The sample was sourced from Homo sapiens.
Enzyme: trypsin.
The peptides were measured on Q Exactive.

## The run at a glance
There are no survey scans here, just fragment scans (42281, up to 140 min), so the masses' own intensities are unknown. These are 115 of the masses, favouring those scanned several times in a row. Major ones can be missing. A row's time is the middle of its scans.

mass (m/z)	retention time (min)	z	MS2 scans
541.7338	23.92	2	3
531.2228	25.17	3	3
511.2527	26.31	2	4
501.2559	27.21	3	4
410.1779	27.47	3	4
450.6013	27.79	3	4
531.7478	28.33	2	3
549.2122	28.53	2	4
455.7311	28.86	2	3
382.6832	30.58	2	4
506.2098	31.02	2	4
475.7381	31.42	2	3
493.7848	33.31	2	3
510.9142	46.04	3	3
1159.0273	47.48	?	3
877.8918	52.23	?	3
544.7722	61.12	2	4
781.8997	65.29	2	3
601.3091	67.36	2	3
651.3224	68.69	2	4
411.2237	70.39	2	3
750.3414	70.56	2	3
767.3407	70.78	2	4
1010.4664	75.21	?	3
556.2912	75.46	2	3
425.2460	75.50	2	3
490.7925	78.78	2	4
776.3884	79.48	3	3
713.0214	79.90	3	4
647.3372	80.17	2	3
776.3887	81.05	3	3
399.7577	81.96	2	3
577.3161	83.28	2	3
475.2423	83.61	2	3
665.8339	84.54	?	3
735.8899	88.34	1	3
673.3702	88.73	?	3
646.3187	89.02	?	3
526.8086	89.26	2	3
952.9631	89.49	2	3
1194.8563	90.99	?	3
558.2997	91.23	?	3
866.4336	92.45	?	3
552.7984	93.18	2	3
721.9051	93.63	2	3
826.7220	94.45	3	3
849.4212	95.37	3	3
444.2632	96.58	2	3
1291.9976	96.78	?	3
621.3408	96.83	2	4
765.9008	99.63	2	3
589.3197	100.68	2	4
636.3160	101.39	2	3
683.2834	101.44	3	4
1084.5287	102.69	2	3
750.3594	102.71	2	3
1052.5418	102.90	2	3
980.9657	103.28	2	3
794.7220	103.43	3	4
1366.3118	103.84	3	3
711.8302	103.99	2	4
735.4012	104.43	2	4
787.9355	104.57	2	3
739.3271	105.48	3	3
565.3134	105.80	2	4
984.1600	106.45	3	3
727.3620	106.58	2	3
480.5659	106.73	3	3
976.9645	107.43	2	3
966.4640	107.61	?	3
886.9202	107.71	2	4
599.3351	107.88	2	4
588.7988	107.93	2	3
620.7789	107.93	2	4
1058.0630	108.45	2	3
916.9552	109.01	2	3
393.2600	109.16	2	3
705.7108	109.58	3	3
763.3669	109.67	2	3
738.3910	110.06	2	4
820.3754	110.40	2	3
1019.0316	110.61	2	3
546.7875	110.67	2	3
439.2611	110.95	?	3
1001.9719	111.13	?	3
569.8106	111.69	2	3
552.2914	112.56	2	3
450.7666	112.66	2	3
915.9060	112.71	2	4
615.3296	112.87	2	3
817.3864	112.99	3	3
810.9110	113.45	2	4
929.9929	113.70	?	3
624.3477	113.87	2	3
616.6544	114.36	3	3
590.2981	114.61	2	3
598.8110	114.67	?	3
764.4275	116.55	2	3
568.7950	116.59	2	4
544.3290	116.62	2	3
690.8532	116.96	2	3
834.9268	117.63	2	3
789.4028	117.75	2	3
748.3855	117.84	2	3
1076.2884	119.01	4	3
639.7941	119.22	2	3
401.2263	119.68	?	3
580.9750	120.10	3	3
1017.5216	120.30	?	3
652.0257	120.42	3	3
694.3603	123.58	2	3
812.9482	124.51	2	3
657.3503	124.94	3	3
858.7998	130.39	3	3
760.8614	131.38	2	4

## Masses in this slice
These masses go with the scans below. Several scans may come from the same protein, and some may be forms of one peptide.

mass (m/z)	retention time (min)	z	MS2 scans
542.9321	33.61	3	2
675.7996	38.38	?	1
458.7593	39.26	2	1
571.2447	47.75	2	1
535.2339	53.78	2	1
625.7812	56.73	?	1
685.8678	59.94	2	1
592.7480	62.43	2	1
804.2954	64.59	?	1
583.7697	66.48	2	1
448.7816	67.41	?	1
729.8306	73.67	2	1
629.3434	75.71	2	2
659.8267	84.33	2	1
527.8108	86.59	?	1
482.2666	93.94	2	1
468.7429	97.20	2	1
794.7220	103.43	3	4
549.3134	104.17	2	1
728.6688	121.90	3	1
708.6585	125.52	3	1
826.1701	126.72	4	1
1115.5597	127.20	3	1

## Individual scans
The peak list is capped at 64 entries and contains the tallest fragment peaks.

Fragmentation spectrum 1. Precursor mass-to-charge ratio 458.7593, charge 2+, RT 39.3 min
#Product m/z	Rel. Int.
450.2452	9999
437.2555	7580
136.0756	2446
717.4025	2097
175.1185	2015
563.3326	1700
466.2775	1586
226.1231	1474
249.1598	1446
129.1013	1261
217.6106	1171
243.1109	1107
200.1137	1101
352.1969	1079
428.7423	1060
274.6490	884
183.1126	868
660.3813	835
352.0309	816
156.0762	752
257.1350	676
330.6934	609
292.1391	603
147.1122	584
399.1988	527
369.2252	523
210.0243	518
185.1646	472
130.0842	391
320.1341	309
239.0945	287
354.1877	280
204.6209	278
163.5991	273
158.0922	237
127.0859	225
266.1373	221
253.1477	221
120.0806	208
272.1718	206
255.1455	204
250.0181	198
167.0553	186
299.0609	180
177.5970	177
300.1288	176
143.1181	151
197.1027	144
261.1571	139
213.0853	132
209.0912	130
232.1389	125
Match: (+43.01)-RGPPPPPR (0.90)
Peak assignments: 158.0922 (y1-NH3), 175.1185 (y1), 200.1137 (b1), 217.6106 (b4-NH3^2), 226.1231 (b4^2), 255.1455 (y2-NH3), 257.1350 (b2), 266.1373 (b5-NH3^2), 272.1718 (y2), 274.6490 (b5^2), 330.6934 (y6^2), 352.1969 (y3-NH3), 354.1877 (b3), 369.2252 (y3), 450.2452 (precursor-NH3^2), 466.2775 (y4), 563.3326 (y5), 660.3813 (y6), 717.4025 (y7)

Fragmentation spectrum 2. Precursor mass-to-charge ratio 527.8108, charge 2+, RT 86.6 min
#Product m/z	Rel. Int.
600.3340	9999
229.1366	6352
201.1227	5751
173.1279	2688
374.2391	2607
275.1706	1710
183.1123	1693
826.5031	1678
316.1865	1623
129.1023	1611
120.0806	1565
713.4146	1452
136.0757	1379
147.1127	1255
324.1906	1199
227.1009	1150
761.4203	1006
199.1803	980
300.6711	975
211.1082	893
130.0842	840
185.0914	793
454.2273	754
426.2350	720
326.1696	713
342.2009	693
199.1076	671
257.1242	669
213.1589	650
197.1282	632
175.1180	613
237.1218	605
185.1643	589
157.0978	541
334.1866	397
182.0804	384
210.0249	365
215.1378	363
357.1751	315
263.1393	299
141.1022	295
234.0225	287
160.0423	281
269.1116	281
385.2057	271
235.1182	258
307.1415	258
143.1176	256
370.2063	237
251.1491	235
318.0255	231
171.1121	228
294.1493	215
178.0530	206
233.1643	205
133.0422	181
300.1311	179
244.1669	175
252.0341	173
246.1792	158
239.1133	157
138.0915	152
Match: EVLLPEVGAK (0.99)
Peak assignments: 129.1023 (y1-H2O), 130.0842 (y1-NH3), 147.1127 (y1), 157.0978 (int VG), 185.1643 (int VL-CO), 199.1076 (int PE-CO), 201.1227 (a2), 211.1082 (b2-H2O), 213.1589 (int VL), 227.1009 (int PE), 275.1706 (y3), 300.6711 (y6^2), 324.1906 (b3-H2O), 326.1696 (int PEV), 342.2009 (b3), 357.1751 (int EVGA), 374.2391 (y4), 454.2273 (int PEVGA), 600.3340 (y6), 713.4146 (y7), 826.5031 (y8)

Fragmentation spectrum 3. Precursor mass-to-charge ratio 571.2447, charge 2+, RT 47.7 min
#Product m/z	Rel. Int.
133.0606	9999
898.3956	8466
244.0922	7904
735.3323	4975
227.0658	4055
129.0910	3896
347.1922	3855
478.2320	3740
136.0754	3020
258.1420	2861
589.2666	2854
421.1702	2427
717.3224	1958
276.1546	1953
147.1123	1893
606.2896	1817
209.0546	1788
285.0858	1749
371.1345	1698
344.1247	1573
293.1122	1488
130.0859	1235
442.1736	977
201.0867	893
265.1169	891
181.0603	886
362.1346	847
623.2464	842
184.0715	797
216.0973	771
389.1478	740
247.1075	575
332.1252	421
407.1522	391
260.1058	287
Match: DQYEQMAEK (0.99)
Peak assignments: 130.0859 (y1-NH3), 136.0754 (Imm-Y), 147.1123 (y1), 201.0867 (int AE), 216.0973 (a2), 227.0658 (b2-NH3), 244.0922 (b2), 258.1420 (y2-H2O), 260.1058 (int QM), 265.1169 (int YE-CO), 276.1546 (y2), 293.1122 (int YE), 332.1252 (int MAE), 347.1922 (y3), 389.1478 (b3-H2O), 407.1522 (b3), 421.1702 (int QYE), 478.2320 (y4), 589.2666 (y5-NH3), 606.2896 (y5), 717.3224 (y6-H2O), 735.3323 (y6), 898.3956 (y7)

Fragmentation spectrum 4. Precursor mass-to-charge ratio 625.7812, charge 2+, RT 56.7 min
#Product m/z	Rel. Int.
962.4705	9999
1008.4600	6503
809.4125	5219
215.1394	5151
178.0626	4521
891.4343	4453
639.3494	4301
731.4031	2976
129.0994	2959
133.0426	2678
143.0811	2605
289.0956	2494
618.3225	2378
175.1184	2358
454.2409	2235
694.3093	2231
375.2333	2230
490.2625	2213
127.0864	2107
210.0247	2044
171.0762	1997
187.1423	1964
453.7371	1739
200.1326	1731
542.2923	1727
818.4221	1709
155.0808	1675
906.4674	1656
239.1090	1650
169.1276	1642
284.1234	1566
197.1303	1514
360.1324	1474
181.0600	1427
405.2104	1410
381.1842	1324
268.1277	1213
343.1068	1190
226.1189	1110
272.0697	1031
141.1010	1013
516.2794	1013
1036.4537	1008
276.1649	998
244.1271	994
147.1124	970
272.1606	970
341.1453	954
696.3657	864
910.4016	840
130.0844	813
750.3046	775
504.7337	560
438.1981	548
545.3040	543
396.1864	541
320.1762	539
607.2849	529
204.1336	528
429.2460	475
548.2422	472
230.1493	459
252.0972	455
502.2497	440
Match: C(+57.02)QAC(+57.02)LQDVTR (0.99)
Peak assignments: 133.0426 (a1), 175.1184 (y1), 272.0697 (b2-NH3), 276.1649 (y2), 289.0956 (b2), 343.1068 (b3-NH3), 360.1324 (b3), 375.2333 (y3), 490.2625 (y4), 618.3225 (y5), 731.4031 (y6), 891.4343 (y7), 962.4705 (y8)

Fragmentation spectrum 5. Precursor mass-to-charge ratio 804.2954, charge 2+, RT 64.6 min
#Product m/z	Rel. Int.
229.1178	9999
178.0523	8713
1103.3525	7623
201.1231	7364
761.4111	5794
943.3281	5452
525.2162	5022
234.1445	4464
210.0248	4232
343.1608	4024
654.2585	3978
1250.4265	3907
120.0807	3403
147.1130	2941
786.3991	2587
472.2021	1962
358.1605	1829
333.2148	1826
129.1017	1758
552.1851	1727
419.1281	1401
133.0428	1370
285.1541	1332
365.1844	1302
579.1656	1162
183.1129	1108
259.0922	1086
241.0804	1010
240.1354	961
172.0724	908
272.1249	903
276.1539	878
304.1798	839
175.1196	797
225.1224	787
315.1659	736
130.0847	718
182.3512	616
Match: VEEFC(+57.02)C(+57.02)EEC(+57.02)MSK (0.99)
Peak assignments: 120.0807 (Imm-F), 129.1017 (y1-H2O), 130.0847 (y1-NH3), 133.0428 (Imm-C(cam)), 147.1130 (y1), 201.1231 (a2), 229.1178 (b2), 234.1445 (y2), 241.0804 (int EE-H2O), 259.0922 (int EE), 358.1605 (b3), 365.1844 (y3), 525.2162 (y4), 552.1851 (y8^2), 654.2585 (y5), 943.3281 (y7), 1103.3525 (y8), 1250.4265 (y9)

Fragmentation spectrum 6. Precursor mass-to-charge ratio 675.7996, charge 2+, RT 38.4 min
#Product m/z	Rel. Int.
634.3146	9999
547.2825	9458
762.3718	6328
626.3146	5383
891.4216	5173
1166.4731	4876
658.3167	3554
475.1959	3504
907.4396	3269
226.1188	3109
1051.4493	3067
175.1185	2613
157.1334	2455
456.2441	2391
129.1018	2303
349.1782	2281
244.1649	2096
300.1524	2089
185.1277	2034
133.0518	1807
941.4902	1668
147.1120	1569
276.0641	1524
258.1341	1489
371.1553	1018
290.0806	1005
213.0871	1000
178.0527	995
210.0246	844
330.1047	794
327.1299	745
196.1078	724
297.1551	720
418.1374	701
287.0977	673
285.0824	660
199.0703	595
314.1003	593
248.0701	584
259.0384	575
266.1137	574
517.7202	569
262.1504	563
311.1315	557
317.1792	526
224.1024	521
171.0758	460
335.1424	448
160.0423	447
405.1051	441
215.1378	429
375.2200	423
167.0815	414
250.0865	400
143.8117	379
Match: LADC(+57.02)EQSPTSSR (0.99)
Peak assignments: 157.1334 (a2), 175.1185 (y1), 185.1277 (b2), 248.0701 (int DC(+57.02)-CO), 262.1504 (y2), 276.0641 (int DC(+57.02)), 290.0806 (int C(+57.02)E), 300.1524 (b3), 349.1782 (y3), 405.1051 (int DC(+57.02)E), 418.1374 (int C(+57.02)EQ), 547.2825 (y5), 634.3146 (y6), 762.3718 (y7), 891.4216 (y8), 1051.4493 (y9), 1166.4731 (y10)

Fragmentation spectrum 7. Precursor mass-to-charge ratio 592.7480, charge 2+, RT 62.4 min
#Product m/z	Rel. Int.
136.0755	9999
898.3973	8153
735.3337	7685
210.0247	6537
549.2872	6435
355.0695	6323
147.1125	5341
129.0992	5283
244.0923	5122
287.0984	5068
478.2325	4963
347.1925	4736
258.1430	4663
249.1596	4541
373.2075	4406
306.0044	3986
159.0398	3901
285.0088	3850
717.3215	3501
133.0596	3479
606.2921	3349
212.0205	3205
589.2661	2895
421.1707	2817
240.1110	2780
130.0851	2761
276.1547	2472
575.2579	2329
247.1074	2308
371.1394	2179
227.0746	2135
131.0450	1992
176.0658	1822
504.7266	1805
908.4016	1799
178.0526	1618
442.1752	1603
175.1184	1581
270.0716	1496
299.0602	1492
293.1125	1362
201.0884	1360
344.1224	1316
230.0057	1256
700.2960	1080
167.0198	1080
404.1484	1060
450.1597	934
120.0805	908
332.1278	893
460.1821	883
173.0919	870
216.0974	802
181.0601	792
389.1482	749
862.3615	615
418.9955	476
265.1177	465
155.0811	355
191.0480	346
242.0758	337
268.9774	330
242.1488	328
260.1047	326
Relative to scan 3, the neutral mass is about 43.01 Da heavier. Recurring here: scan 3's y1, y2, y3, y4, y5, y6 and y7. Moved by the same mass: that scan's b2 to 287.0984, b3 to 450.1597.
Match: (+43.01)-DQYEQMAEK (0.90)
Peak assignments: 130.0851 (y1-NH3), 131.0450 (a1), 136.0755 (Imm-Y), 147.1125 (y1), 159.0398 (b1), 173.0919 (int AE-CO), 201.0884 (int AE), 258.1430 (y2-H2O), 260.1047 (int QM), 265.1177 (int YE-CO), 270.0716 (b2-NH3), 276.1547 (y2), 287.0984 (b2), 293.1125 (int YE), 332.1278 (int MAE), 347.1925 (y3), 371.1394 (int EQM-H2O), 389.1482 (int EQM), 421.1707 (int QYE), 450.1597 (b3), 460.1821 (int EQMA), 478.2325 (y4), 504.7266 (y8-H2O^2), 589.2661 (y5-NH3), 606.2921 (y5), 717.3215 (y6-H2O), 735.3337 (y6), 898.3973 (y7)

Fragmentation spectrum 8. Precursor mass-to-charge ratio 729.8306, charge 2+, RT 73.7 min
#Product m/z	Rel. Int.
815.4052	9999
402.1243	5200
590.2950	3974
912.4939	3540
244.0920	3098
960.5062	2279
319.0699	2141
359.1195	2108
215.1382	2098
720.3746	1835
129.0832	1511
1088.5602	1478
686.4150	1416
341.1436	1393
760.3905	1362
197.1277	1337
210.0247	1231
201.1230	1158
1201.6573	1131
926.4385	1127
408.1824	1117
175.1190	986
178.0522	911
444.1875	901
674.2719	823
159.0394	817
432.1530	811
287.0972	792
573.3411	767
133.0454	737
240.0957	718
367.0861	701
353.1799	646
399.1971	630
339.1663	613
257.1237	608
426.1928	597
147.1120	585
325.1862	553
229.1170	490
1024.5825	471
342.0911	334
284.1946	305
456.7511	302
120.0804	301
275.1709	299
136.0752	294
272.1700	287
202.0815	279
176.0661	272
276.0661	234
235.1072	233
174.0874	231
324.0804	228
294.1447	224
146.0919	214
Match: (+43.01)-DQDLEPGAPSMGAK (0.90)
Peak assignments: 147.1120 (y1), 159.0394 (b1), 201.1230 (y2-NH3), 275.1709 (y3), 287.0972 (b2), 399.1971 (y9-H2O^2), 402.1243 (b3), 444.1875 (int PSMGA), 590.2950 (y6), 815.4052 (y9), 926.4385 (y10-H2O)

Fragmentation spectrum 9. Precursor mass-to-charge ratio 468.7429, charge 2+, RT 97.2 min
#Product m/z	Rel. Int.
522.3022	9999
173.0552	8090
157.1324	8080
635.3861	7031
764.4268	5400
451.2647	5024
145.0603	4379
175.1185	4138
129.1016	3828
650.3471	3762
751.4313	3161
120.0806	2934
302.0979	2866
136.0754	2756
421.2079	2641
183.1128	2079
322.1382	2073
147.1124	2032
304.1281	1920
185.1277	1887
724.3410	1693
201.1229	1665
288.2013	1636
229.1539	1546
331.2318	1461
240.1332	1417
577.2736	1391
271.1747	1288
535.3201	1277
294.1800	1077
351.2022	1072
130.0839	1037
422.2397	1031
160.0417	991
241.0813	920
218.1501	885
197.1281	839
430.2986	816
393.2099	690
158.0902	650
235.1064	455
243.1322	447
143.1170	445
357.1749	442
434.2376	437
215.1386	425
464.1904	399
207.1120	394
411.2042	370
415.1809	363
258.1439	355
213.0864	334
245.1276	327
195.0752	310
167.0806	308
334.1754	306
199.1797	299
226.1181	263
Match: (+43.01)-EELAYLR (0.90)
Peak assignments: 136.0754 (Imm-Y), 145.0603 (a1), 157.1324 (int LA-CO), 158.0902 (y1-NH3), 173.0552 (b1), 175.1185 (y1), 185.1277 (int LA), 207.1120 (int AY-CO), 215.1386 (int EL-CO), 235.1064 (int AY), 243.1322 (int EL), 271.1747 (y2-NH3), 288.2013 (y2), 302.0979 (b2), 415.1809 (b3), 434.2376 (y3-NH3), 451.2647 (y3), 522.3022 (y4), 635.3861 (y5), 764.4268 (y6)

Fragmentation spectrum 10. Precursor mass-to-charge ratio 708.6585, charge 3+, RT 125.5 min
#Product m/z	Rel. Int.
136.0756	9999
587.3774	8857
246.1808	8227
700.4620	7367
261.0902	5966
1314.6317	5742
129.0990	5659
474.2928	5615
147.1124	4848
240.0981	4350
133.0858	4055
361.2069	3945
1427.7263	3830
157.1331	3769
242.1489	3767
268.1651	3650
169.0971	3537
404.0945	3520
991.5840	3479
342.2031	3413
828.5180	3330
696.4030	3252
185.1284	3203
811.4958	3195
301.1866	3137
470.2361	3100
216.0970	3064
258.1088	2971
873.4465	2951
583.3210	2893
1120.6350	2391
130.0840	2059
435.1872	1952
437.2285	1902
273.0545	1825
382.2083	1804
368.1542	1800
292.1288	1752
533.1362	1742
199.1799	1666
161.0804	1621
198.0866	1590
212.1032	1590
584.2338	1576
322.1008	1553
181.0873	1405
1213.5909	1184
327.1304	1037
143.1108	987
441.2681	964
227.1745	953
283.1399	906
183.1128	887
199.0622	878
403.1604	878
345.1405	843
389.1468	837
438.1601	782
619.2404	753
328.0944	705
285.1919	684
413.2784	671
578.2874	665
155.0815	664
Match: C(+39.99)EMEQQSQEYQILLDVK (0.75); something unlisted (0.25)
Peak assignments: 130.0840 (y1-NH3), 136.0756 (Imm-Y), 147.1124 (y1), 246.1808 (y2), 273.0545 (b2), 327.1304 (int SQE-H2O), 342.2031 (int LLD), 345.1405 (int SQE), 361.2069 (y3), 389.1468 (int MEQ), 404.0945 (b3), 441.2681 (int LLDV), 474.2928 (y4), 533.1362 (b4), 587.3774 (y5), 700.4620 (y6), 811.4958 (y7-NH3), 828.5180 (y7), 991.5840 (y8), 1120.6350 (y9)

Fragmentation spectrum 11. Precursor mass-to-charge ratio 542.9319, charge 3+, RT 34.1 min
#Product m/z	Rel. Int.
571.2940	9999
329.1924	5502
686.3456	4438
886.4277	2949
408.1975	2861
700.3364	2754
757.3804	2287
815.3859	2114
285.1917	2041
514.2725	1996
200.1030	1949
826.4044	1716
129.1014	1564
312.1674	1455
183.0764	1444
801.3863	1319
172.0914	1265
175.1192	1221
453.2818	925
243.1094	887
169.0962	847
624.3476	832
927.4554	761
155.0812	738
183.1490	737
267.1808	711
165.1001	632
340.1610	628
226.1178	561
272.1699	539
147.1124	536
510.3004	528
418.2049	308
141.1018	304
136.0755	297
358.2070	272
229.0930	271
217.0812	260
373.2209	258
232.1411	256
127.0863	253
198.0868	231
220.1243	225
Match: KGVPAGNSDTEGGQPGR (0.99)
Peak assignments: 127.0863 (int PG-CO), 155.0812 (int PG), 165.1001 (y3^2), 169.0962 (b2-NH3), 175.1192 (y1), 217.0812 (int DT), 226.1178 (int QP), 232.1411 (y2), 243.1094 (int AGN), 267.1808 (b3-H2O), 285.1917 (b3), 312.1674 (y3-NH3), 329.1924 (y3), 340.1610 (int PAGN), 453.2818 (b5), 510.3004 (b6), 514.2725 (y5), 571.2940 (y6), 624.3476 (b7), 700.3364 (y7), 801.3863 (y8), 826.4044 (b9), 927.4554 (b10)

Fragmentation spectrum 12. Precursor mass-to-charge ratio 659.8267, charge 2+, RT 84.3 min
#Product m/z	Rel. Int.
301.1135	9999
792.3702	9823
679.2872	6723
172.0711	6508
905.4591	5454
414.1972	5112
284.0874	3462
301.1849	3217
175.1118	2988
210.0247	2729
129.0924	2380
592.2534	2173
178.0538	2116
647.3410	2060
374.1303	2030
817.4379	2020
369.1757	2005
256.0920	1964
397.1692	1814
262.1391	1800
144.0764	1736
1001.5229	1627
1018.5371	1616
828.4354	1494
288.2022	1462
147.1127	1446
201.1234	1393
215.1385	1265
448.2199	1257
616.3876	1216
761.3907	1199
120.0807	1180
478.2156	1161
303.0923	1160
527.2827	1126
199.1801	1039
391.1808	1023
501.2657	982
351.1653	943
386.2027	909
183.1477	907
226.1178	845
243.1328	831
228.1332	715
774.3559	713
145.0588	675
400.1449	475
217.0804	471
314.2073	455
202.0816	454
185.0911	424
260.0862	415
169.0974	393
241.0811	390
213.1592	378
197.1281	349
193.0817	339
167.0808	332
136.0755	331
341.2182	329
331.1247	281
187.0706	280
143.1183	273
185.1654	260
Match: (+43.01)-QELILSNSEDK (0.90)
Peak assignments: 144.0764 (a1), 147.1127 (y1), 172.0711 (b1), 201.1234 (int LS), 202.0816 (int SN), 215.1385 (int EL-CO), 217.0804 (int SE), 243.1328 (int EL), 262.1391 (y2), 284.0874 (b2-NH3), 301.1135 (b2), 314.2073 (int ILS), 331.1247 (int NSE), 386.2027 (a3), 391.1808 (y3), 397.1692 (b3-NH3), 414.1972 (b3), 478.2156 (y4), 527.2827 (b4), 592.2534 (y5), 679.2872 (y6), 774.3559 (y7-H2O), 792.3702 (y7), 905.4591 (y8), 1018.5371 (y9)

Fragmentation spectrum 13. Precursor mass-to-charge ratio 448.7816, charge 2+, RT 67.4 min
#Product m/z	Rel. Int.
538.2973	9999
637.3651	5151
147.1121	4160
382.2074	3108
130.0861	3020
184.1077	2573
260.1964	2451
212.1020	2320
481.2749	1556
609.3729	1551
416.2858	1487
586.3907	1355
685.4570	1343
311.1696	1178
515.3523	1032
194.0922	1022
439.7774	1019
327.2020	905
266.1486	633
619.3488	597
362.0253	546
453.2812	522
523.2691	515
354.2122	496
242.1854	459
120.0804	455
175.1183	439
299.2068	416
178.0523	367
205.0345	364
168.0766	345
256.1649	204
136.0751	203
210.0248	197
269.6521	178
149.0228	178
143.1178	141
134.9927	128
Match: (-17.03)-QAKNIVLK (0.55); something unlisted (0.45)
Peak assignments: 130.0861 (y1-NH3), 147.1121 (y1), 242.1854 (y2-H2O), 260.1964 (y2), 269.6521 (b5^2), 311.1696 (b3), 327.2020 (int NIV), 439.7774 (precursor-H2O^2), 538.2973 (b5), 586.3907 (y5), 609.3729 (a6), 619.3488 (b6-H2O), 637.3651 (b6)

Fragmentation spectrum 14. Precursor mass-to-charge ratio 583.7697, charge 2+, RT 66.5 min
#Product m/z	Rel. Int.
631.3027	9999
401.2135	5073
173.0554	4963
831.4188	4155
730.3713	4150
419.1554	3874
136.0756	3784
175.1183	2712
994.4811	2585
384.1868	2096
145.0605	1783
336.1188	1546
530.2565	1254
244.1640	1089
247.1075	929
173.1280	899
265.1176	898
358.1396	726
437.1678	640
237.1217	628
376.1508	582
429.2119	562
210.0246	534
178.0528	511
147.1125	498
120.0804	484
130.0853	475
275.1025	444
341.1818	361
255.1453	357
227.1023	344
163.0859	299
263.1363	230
Match: (+43.01)-EYTVTEPER (0.90)
Peak assignments: 136.0756 (Imm-Y), 145.0605 (a1), 173.0554 (b1), 175.1183 (y1), 227.1023 (int EP), 237.1217 (int YT-CO), 247.1075 (int YT-H2O), 265.1176 (int YT), 336.1188 (b2), 384.1868 (y3-NH3), 401.2135 (y3), 419.1554 (b3-H2O), 437.1678 (b3), 530.2565 (y4), 631.3027 (y5), 730.3713 (y6), 831.4188 (y7), 994.4811 (y8)

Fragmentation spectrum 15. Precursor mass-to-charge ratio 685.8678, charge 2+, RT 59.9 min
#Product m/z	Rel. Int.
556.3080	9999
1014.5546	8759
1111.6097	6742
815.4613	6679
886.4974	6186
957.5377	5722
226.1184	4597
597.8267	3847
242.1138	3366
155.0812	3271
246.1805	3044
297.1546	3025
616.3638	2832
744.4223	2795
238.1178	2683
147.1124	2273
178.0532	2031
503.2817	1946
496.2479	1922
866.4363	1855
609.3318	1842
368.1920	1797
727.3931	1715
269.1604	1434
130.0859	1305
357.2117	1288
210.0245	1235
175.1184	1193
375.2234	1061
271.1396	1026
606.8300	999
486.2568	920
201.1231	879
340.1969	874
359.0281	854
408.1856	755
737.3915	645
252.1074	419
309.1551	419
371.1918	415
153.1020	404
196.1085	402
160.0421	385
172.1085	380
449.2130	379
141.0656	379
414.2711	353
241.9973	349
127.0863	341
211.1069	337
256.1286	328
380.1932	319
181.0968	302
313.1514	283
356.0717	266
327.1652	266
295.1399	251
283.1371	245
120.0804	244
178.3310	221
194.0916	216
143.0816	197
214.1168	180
Match: ASTPGAAAQIQEVK (0.99)
Peak assignments: 127.0863 (int PG-CO), 130.0859 (y1-NH3), 141.0656 (b2-H2O), 143.0816 (int AA), 147.1124 (y1), 155.0812 (int PG), 214.1168 (int AAA), 226.1184 (int PGA), 238.1178 (int TPG-H2O), 242.1138 (b3-H2O), 246.1805 (y2), 256.1286 (int TPG), 271.1396 (int AAQ), 297.1546 (int PGAA), 327.1652 (int TPGA), 357.2117 (y3-H2O), 368.1920 (int PGAAA), 371.1918 (int IQE), 375.2234 (y3), 486.2568 (y4-NH3), 496.2479 (int PGAAAQ), 503.2817 (y4), 556.3080 (y11^2), 597.8267 (y12-H2O^2), 606.8300 (y12^2), 616.3638 (y5), 727.3931 (y6-NH3), 744.4223 (y6), 815.4613 (y7), 886.4974 (y8), 957.5377 (y9), 1014.5546 (y10), 1111.6097 (y11)

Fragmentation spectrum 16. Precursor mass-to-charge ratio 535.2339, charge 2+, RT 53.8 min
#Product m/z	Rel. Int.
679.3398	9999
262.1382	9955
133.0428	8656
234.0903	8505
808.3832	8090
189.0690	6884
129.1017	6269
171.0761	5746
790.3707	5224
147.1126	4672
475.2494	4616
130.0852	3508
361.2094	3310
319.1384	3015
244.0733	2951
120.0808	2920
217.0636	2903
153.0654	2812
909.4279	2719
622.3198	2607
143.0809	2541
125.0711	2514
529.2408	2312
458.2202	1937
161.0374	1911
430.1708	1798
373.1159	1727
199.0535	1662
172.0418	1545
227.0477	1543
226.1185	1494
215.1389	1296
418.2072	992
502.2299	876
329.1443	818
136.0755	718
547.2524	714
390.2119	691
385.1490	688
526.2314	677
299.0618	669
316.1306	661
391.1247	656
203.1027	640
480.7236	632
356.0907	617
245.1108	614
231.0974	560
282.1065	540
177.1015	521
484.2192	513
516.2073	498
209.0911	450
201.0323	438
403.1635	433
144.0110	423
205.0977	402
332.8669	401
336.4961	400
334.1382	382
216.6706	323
Match: C(+57.02)TEGFNVDK (0.99)
Peak assignments: 120.0808 (Imm-F), 129.1017 (y1-H2O), 130.0852 (y1-NH3), 133.0428 (a1), 147.1126 (y1), 177.1015 (int GF-CO), 203.1027 (int TE-CO), 205.0977 (int GF), 231.0974 (int TE), 234.0903 (a2), 244.0733 (b2-H2O), 245.1108 (y2-NH3), 262.1382 (y2), 316.1306 (int EGF-H2O), 319.1384 (int GFN), 329.1443 (int NVD), 334.1382 (int EGF), 361.2094 (y3), 373.1159 (b3-H2O), 391.1247 (b3), 418.2072 (int GFNV), 458.2202 (y4-NH3), 475.2494 (y4), 526.2314 (precursor-H2O^2), 622.3198 (y5), 679.3398 (y6), 790.3707 (y7-H2O), 808.3832 (y7), 909.4279 (y8)

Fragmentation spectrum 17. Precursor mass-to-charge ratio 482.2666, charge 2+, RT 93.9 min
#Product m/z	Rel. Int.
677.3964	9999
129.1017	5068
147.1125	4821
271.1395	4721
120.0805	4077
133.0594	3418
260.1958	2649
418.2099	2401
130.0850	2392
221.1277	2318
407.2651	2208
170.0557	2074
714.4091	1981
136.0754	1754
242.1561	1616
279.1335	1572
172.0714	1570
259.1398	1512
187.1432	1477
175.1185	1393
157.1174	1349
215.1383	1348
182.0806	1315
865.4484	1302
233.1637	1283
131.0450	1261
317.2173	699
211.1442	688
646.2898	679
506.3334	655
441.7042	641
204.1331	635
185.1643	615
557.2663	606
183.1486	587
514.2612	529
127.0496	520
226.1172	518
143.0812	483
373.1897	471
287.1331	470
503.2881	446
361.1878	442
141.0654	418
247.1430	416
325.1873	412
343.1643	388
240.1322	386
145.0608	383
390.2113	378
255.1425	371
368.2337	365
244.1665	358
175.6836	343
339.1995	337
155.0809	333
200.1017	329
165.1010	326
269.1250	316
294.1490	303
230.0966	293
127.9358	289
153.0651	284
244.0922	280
Match: (+43.01)-SGVGNVFIK (0.85); something unlisted (0.15)
Peak assignments: 120.0805 (Imm-F), 129.1017 (y1-H2O), 130.0850 (y1-NH3), 131.0450 (b1), 147.1125 (y1), 170.0557 (b2-H2O), 259.1398 (a3), 260.1958 (y2), 269.1250 (b3-H2O), 271.1395 (int VGN), 287.1331 (b3), 339.1995 (y6^2), 361.1878 (int NVF), 407.2651 (y3), 418.2099 (int GNVF), 506.3334 (y4), 557.2663 (b6), 677.3964 (y6)

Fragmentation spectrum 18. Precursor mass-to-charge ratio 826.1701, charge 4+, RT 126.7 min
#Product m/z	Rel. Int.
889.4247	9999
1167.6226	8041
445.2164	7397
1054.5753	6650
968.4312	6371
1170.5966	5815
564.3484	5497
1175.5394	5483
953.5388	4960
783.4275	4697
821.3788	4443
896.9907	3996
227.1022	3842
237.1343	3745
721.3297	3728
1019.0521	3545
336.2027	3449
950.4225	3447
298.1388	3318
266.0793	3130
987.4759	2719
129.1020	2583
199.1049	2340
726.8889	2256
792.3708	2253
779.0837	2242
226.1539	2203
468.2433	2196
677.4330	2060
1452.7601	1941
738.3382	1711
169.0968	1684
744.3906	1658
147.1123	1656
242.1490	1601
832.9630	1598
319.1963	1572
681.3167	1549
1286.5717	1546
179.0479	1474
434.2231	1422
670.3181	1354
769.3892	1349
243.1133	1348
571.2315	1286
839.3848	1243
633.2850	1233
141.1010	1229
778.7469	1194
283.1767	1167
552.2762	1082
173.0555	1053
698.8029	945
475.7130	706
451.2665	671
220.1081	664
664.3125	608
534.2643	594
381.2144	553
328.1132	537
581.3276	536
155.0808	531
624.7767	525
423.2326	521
Match: VHVSEEGTEPEAMLQVLGPKPALPAGTEDTAK (0.99)
Peak assignments: 129.1020 (y1-H2O), 141.1010 (int PA-CO), 147.1123 (y1), 155.0808 (int GP), 169.0968 (int PA), 199.1049 (int EP-CO), 226.1539 (int PK), 227.1022 (int EP), 237.1343 (b2), 242.1490 (int LQ), 283.1767 (int GPK), 298.1388 (int PEA), 319.1963 (y3), 336.2027 (b3), 423.2326 (b4), 434.2231 (y4), 445.2164 (y9^2), 475.7130 (b9-H2O^2), 534.2643 (b5-H2O), 552.2762 (b5), 571.2315 (int PAGTED), 633.2850 (b12^2), 664.3125 (y6), 670.3181 (int PEAMLQ), 681.3167 (b6), 698.8029 (b13^2), 721.3297 (y7), 726.8889 (y15^2), 738.3382 (b7), 778.7469 (y23^3), 779.0837 (y23^3+i), 783.4275 (y16^2), 792.3708 (y8), 821.3788 (b8-H2O), 832.9630 (y17^2), 839.3848 (b8), 889.4247 (y9), 896.9907 (y18^2), 950.4225 (b9-H2O), 953.5388 (y19^2), 968.4312 (b9), 1019.0521 (y20^2), 1054.5753 (y21^2), 1167.6226 (y23^2), 1170.5966 (y12), 1452.7601 (y15)

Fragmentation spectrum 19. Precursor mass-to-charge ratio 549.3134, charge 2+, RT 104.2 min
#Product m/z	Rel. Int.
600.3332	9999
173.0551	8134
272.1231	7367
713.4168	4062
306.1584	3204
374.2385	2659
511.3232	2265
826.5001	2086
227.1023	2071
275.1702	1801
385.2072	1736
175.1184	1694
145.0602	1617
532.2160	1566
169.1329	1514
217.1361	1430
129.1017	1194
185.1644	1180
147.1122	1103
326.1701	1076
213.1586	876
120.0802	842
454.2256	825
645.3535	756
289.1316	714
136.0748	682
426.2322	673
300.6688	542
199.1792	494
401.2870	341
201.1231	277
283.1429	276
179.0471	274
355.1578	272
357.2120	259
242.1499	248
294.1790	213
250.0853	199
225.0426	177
Relative to scan 2, this peptide measures about 43.01 Da heavier. The peaks in common include that scan's y1, y3, y4, y6, y6^2, y7 and y8. Shifted by that mass: scan 2's b3 to 385.2072.
Match: (+43.01)-EVLLPEVGAK (0.90)
Peak assignments: 129.1017 (y1-H2O), 145.0602 (a1), 147.1122 (y1), 173.0551 (b1), 185.1644 (int VL-CO), 201.1231 (y2-NH3), 213.1586 (int VL), 227.1023 (int PE), 272.1231 (b2), 275.1702 (y3), 300.6688 (y6^2), 326.1701 (int PEV), 357.2120 (y7^2), 374.2385 (y4), 385.2072 (b3), 454.2256 (int PEVGA), 600.3332 (y6), 713.4168 (y7), 826.5001 (y8)

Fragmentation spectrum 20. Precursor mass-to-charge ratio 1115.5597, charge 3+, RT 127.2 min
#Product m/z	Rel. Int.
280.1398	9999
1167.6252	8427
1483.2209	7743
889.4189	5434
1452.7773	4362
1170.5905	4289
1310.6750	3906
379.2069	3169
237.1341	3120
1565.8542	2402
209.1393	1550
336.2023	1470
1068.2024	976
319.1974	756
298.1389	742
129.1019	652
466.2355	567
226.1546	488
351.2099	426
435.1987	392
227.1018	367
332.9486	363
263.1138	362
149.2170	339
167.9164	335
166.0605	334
Match: (+43.01)-VHVSEEGTEPEAMLQVLGPKPALPAGTEDTAK (0.35); something unlisted (0.65)
Peak assignments: 129.1019 (y1-H2O), 209.1393 (int HV-CO), 226.1546 (int PK), 227.1018 (int EP), 237.1341 (int HV), 280.1398 (b2), 298.1389 (int PEA), 319.1974 (y3), 351.2099 (a3), 379.2069 (b3), 466.2355 (b4), 889.4189 (y9), 1068.2024 (y31^3), 1167.6252 (y23^2), 1170.5905 (y12), 1452.7773 (y15), 1565.8542 (y16)

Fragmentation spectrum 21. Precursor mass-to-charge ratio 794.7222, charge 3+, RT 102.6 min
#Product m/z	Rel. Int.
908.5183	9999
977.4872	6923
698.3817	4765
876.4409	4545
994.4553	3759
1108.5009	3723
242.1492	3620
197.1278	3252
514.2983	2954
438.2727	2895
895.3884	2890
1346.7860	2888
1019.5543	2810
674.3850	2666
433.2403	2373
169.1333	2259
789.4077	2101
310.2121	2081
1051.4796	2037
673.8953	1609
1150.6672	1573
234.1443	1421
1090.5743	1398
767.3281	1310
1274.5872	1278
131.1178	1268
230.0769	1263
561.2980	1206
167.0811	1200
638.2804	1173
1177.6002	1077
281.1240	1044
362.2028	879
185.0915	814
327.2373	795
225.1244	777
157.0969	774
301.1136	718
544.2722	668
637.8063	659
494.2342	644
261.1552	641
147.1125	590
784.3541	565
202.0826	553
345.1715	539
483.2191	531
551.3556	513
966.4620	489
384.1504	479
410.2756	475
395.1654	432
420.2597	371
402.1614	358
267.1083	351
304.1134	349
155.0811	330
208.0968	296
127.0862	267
Match: N(+0.98)NATVHEQVGGPSLTSDLQAQSK (0.80); NN(+0.98)ATVHEQVGGPSLTSDLQAQSK (0.20)
Too few site-determining ions to place the modification firmly.
Peak assignments under the best match: 127.0862 (int GP-CO), 147.1125 (y1), 155.0811 (int GP), 157.0969 (int VG), 167.0811 (int PS-H2O), 185.0915 (int PS), 202.0826 (a2), 230.0769 (b2), 234.1443 (y2), 242.1492 (int LQ), 267.1083 (int HE), 301.1136 (b3), 304.1134 (int TSD), 362.2028 (y3), 384.1504 (b4-H2O), 395.1654 (int HEQ), 402.1614 (b4), 433.2403 (y4), 483.2191 (b5-H2O), 494.2342 (int VHEQ), 544.2722 (y5-NH3), 561.2980 (y5), 674.3850 (y6), 767.3281 (b7), 789.4077 (y7), 876.4409 (y8), 895.3884 (b8), 966.4620 (b19-H2O^2), 977.4872 (y9), 994.4553 (b9), 1051.4796 (b10), 1090.5743 (y10), 1108.5009 (b11), 1177.6002 (y11)

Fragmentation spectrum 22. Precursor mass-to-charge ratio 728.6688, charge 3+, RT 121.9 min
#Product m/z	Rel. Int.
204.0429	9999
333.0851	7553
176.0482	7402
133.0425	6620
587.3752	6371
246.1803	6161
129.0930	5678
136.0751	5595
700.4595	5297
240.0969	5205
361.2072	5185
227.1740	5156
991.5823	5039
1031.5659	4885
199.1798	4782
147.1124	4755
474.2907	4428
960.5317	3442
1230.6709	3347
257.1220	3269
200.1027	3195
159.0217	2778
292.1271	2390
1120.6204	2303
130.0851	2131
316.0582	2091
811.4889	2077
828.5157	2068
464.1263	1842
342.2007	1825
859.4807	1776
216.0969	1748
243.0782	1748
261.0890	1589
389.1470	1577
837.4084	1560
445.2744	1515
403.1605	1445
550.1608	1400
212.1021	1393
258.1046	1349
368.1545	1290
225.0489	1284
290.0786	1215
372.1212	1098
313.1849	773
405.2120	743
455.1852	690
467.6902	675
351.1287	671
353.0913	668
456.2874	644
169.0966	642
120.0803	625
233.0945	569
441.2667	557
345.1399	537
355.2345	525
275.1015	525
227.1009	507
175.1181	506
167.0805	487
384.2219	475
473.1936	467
Match: (+43.01)-C(+57.02)EMEQQSQEYQILLDVK (0.90)
Peak assignments: 130.0851 (y1-NH3), 133.0425 (Imm-C(cam)), 136.0751 (Imm-Y), 147.1124 (y1), 176.0482 (a1), 199.1798 (int IL-CO), 204.0429 (b1), 216.0969 (int QS), 227.1740 (int IL), 233.0945 (int EM-CO), 243.0782 (int EM-H2O), 246.1803 (y2), 257.1220 (int QQ), 261.0890 (int EM), 292.1271 (int YQ), 333.0851 (b2), 342.2007 (int LLD), 345.1399 (int SQE), 355.2345 (int QIL), 361.2072 (y3), 389.1470 (int MEQ), 405.2120 (int YQI), 441.2667 (int LLDV), 464.1263 (b3), 474.2907 (y4), 587.3752 (y5), 700.4595 (y6), 811.4889 (y7-NH3), 828.5157 (y7), 991.5823 (y8), 1120.6204 (y9), 1230.6709 (y10-H2O)

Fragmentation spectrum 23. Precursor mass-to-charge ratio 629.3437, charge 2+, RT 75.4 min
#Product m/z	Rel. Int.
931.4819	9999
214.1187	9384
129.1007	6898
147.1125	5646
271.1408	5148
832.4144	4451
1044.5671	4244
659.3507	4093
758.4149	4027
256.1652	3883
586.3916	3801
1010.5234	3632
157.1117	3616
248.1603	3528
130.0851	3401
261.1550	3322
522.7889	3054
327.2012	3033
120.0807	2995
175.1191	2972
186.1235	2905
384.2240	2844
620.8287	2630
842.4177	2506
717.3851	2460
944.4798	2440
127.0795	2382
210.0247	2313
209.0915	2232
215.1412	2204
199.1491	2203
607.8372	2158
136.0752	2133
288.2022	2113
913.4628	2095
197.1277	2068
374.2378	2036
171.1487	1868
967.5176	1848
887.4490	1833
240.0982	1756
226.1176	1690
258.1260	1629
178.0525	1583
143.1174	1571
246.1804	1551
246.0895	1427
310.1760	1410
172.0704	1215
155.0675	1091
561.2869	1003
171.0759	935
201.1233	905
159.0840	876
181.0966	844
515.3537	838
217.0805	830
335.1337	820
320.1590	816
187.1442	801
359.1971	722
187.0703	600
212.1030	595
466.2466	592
Match: (+43.01)-GLLVDRPSETK (0.85); something unlisted (0.15)
Peak assignments: 129.1007 (y1-H2O), 130.0851 (y1-NH3), 147.1125 (y1), 186.1235 (a2), 214.1187 (b2), 248.1603 (y2), 327.2012 (b3), 359.1971 (y6^2), 466.2466 (y8^2), 522.7889 (y9^2), 561.2869 (y5), 620.8287 (precursor-NH3^2), 717.3851 (y6), 832.4144 (y7), 931.4819 (y8), 1010.5234 (b9), 1044.5671 (y9)

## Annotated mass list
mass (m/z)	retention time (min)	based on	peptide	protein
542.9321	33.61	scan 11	KGVPAGNSDTEGGQPGR	ACIN1
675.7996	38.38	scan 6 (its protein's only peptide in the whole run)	LADC(+57.02)EQSPTSSR	CELSR1 (rests on one peptide)
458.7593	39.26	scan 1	(+43.01)-RGPPPPPR	RBMX (or a close relative)
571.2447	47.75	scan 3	DQYEQMAEK	KRT16 (or a close relative), a contaminant
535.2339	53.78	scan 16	C(+57.02)TEGFNVDK	VTN
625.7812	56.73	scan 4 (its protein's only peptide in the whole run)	C(+57.02)QAC(+57.02)LQDVTR	TNFAIP3 (rests on one peptide)
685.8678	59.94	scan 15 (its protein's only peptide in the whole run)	ASTPGAAAQIQEVK	SLC4A1 (rests on one peptide)
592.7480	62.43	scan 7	(+43.01)-DQYEQMAEK	KRT16 (or a close relative), a contaminant
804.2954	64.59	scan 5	VEEFC(+57.02)C(+57.02)EEC(+57.02)MSK	ZMYM4
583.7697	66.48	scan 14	(+43.01)-EYTVTEPER	NID1
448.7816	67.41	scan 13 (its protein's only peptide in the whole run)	(-17.03)-QAKNIVLK (uncertain)	TMC3, if the peptide is right (rests on one peptide)
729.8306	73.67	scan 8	(+43.01)-DQDLEPGAPSMGAK	EPRS1
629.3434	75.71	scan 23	(+43.01)-GLLVDRPSETK	ACIN1
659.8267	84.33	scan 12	(+43.01)-QELILSNSEDK	COPA
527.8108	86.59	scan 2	EVLLPEVGAK	MOGS
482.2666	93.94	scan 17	(+43.01)-SGVGNVFIK	PABPC4 (or a close relative)
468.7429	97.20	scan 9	(+43.01)-EELAYLR	KRT16 (or a close relative), a contaminant
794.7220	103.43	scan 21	N(+0.98)NATVHEQVGGPSLTSDLQAQSK (site uncertain)	VTN
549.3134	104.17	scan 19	(+43.01)-EVLLPEVGAK	MOGS
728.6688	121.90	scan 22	(+43.01)-C(+57.02)EMEQQSQEYQILLDVK	KRT16 (or a close relative), a contaminant
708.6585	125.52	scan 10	C(+39.99)EMEQQSQEYQILLDVK (uncertain)	KRT16 (or a close relative), a contaminant, if the peptide is right
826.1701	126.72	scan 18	VHVSEEGTEPEAMLQVLGPKPALPAGTEDTAK	GSN
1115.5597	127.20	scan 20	(+43.01)-VHVSEEGTEPEAMLQVLGPKPALPAGTEDTAK (only a guess)	GSN, if the peptide is right

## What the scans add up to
- Scans 3, 7, 9 and 22: 3 peptides of Keratin, type I cytoskeletal 16 (KRT16, P08779), a common contaminant. These scans cover residues 246-252, 291-299 and 391-407 of its 473 residues. 1 of the peptides could also come from a close relative. Scan 10 may belong here too.
- Scans 11 and 23: 2 peptides of Apoptotic chromatin condensation inducer in the nucleus (ACIN1, Q9UKV3). These scans cover residues 831-847 and 1097-1107 of its 1341 residues.
- Scans 16 and 21: 2 peptides of Vitronectin (VTN, P04004). These scans cover residues 28-36 and 85-107 of its 478 residues.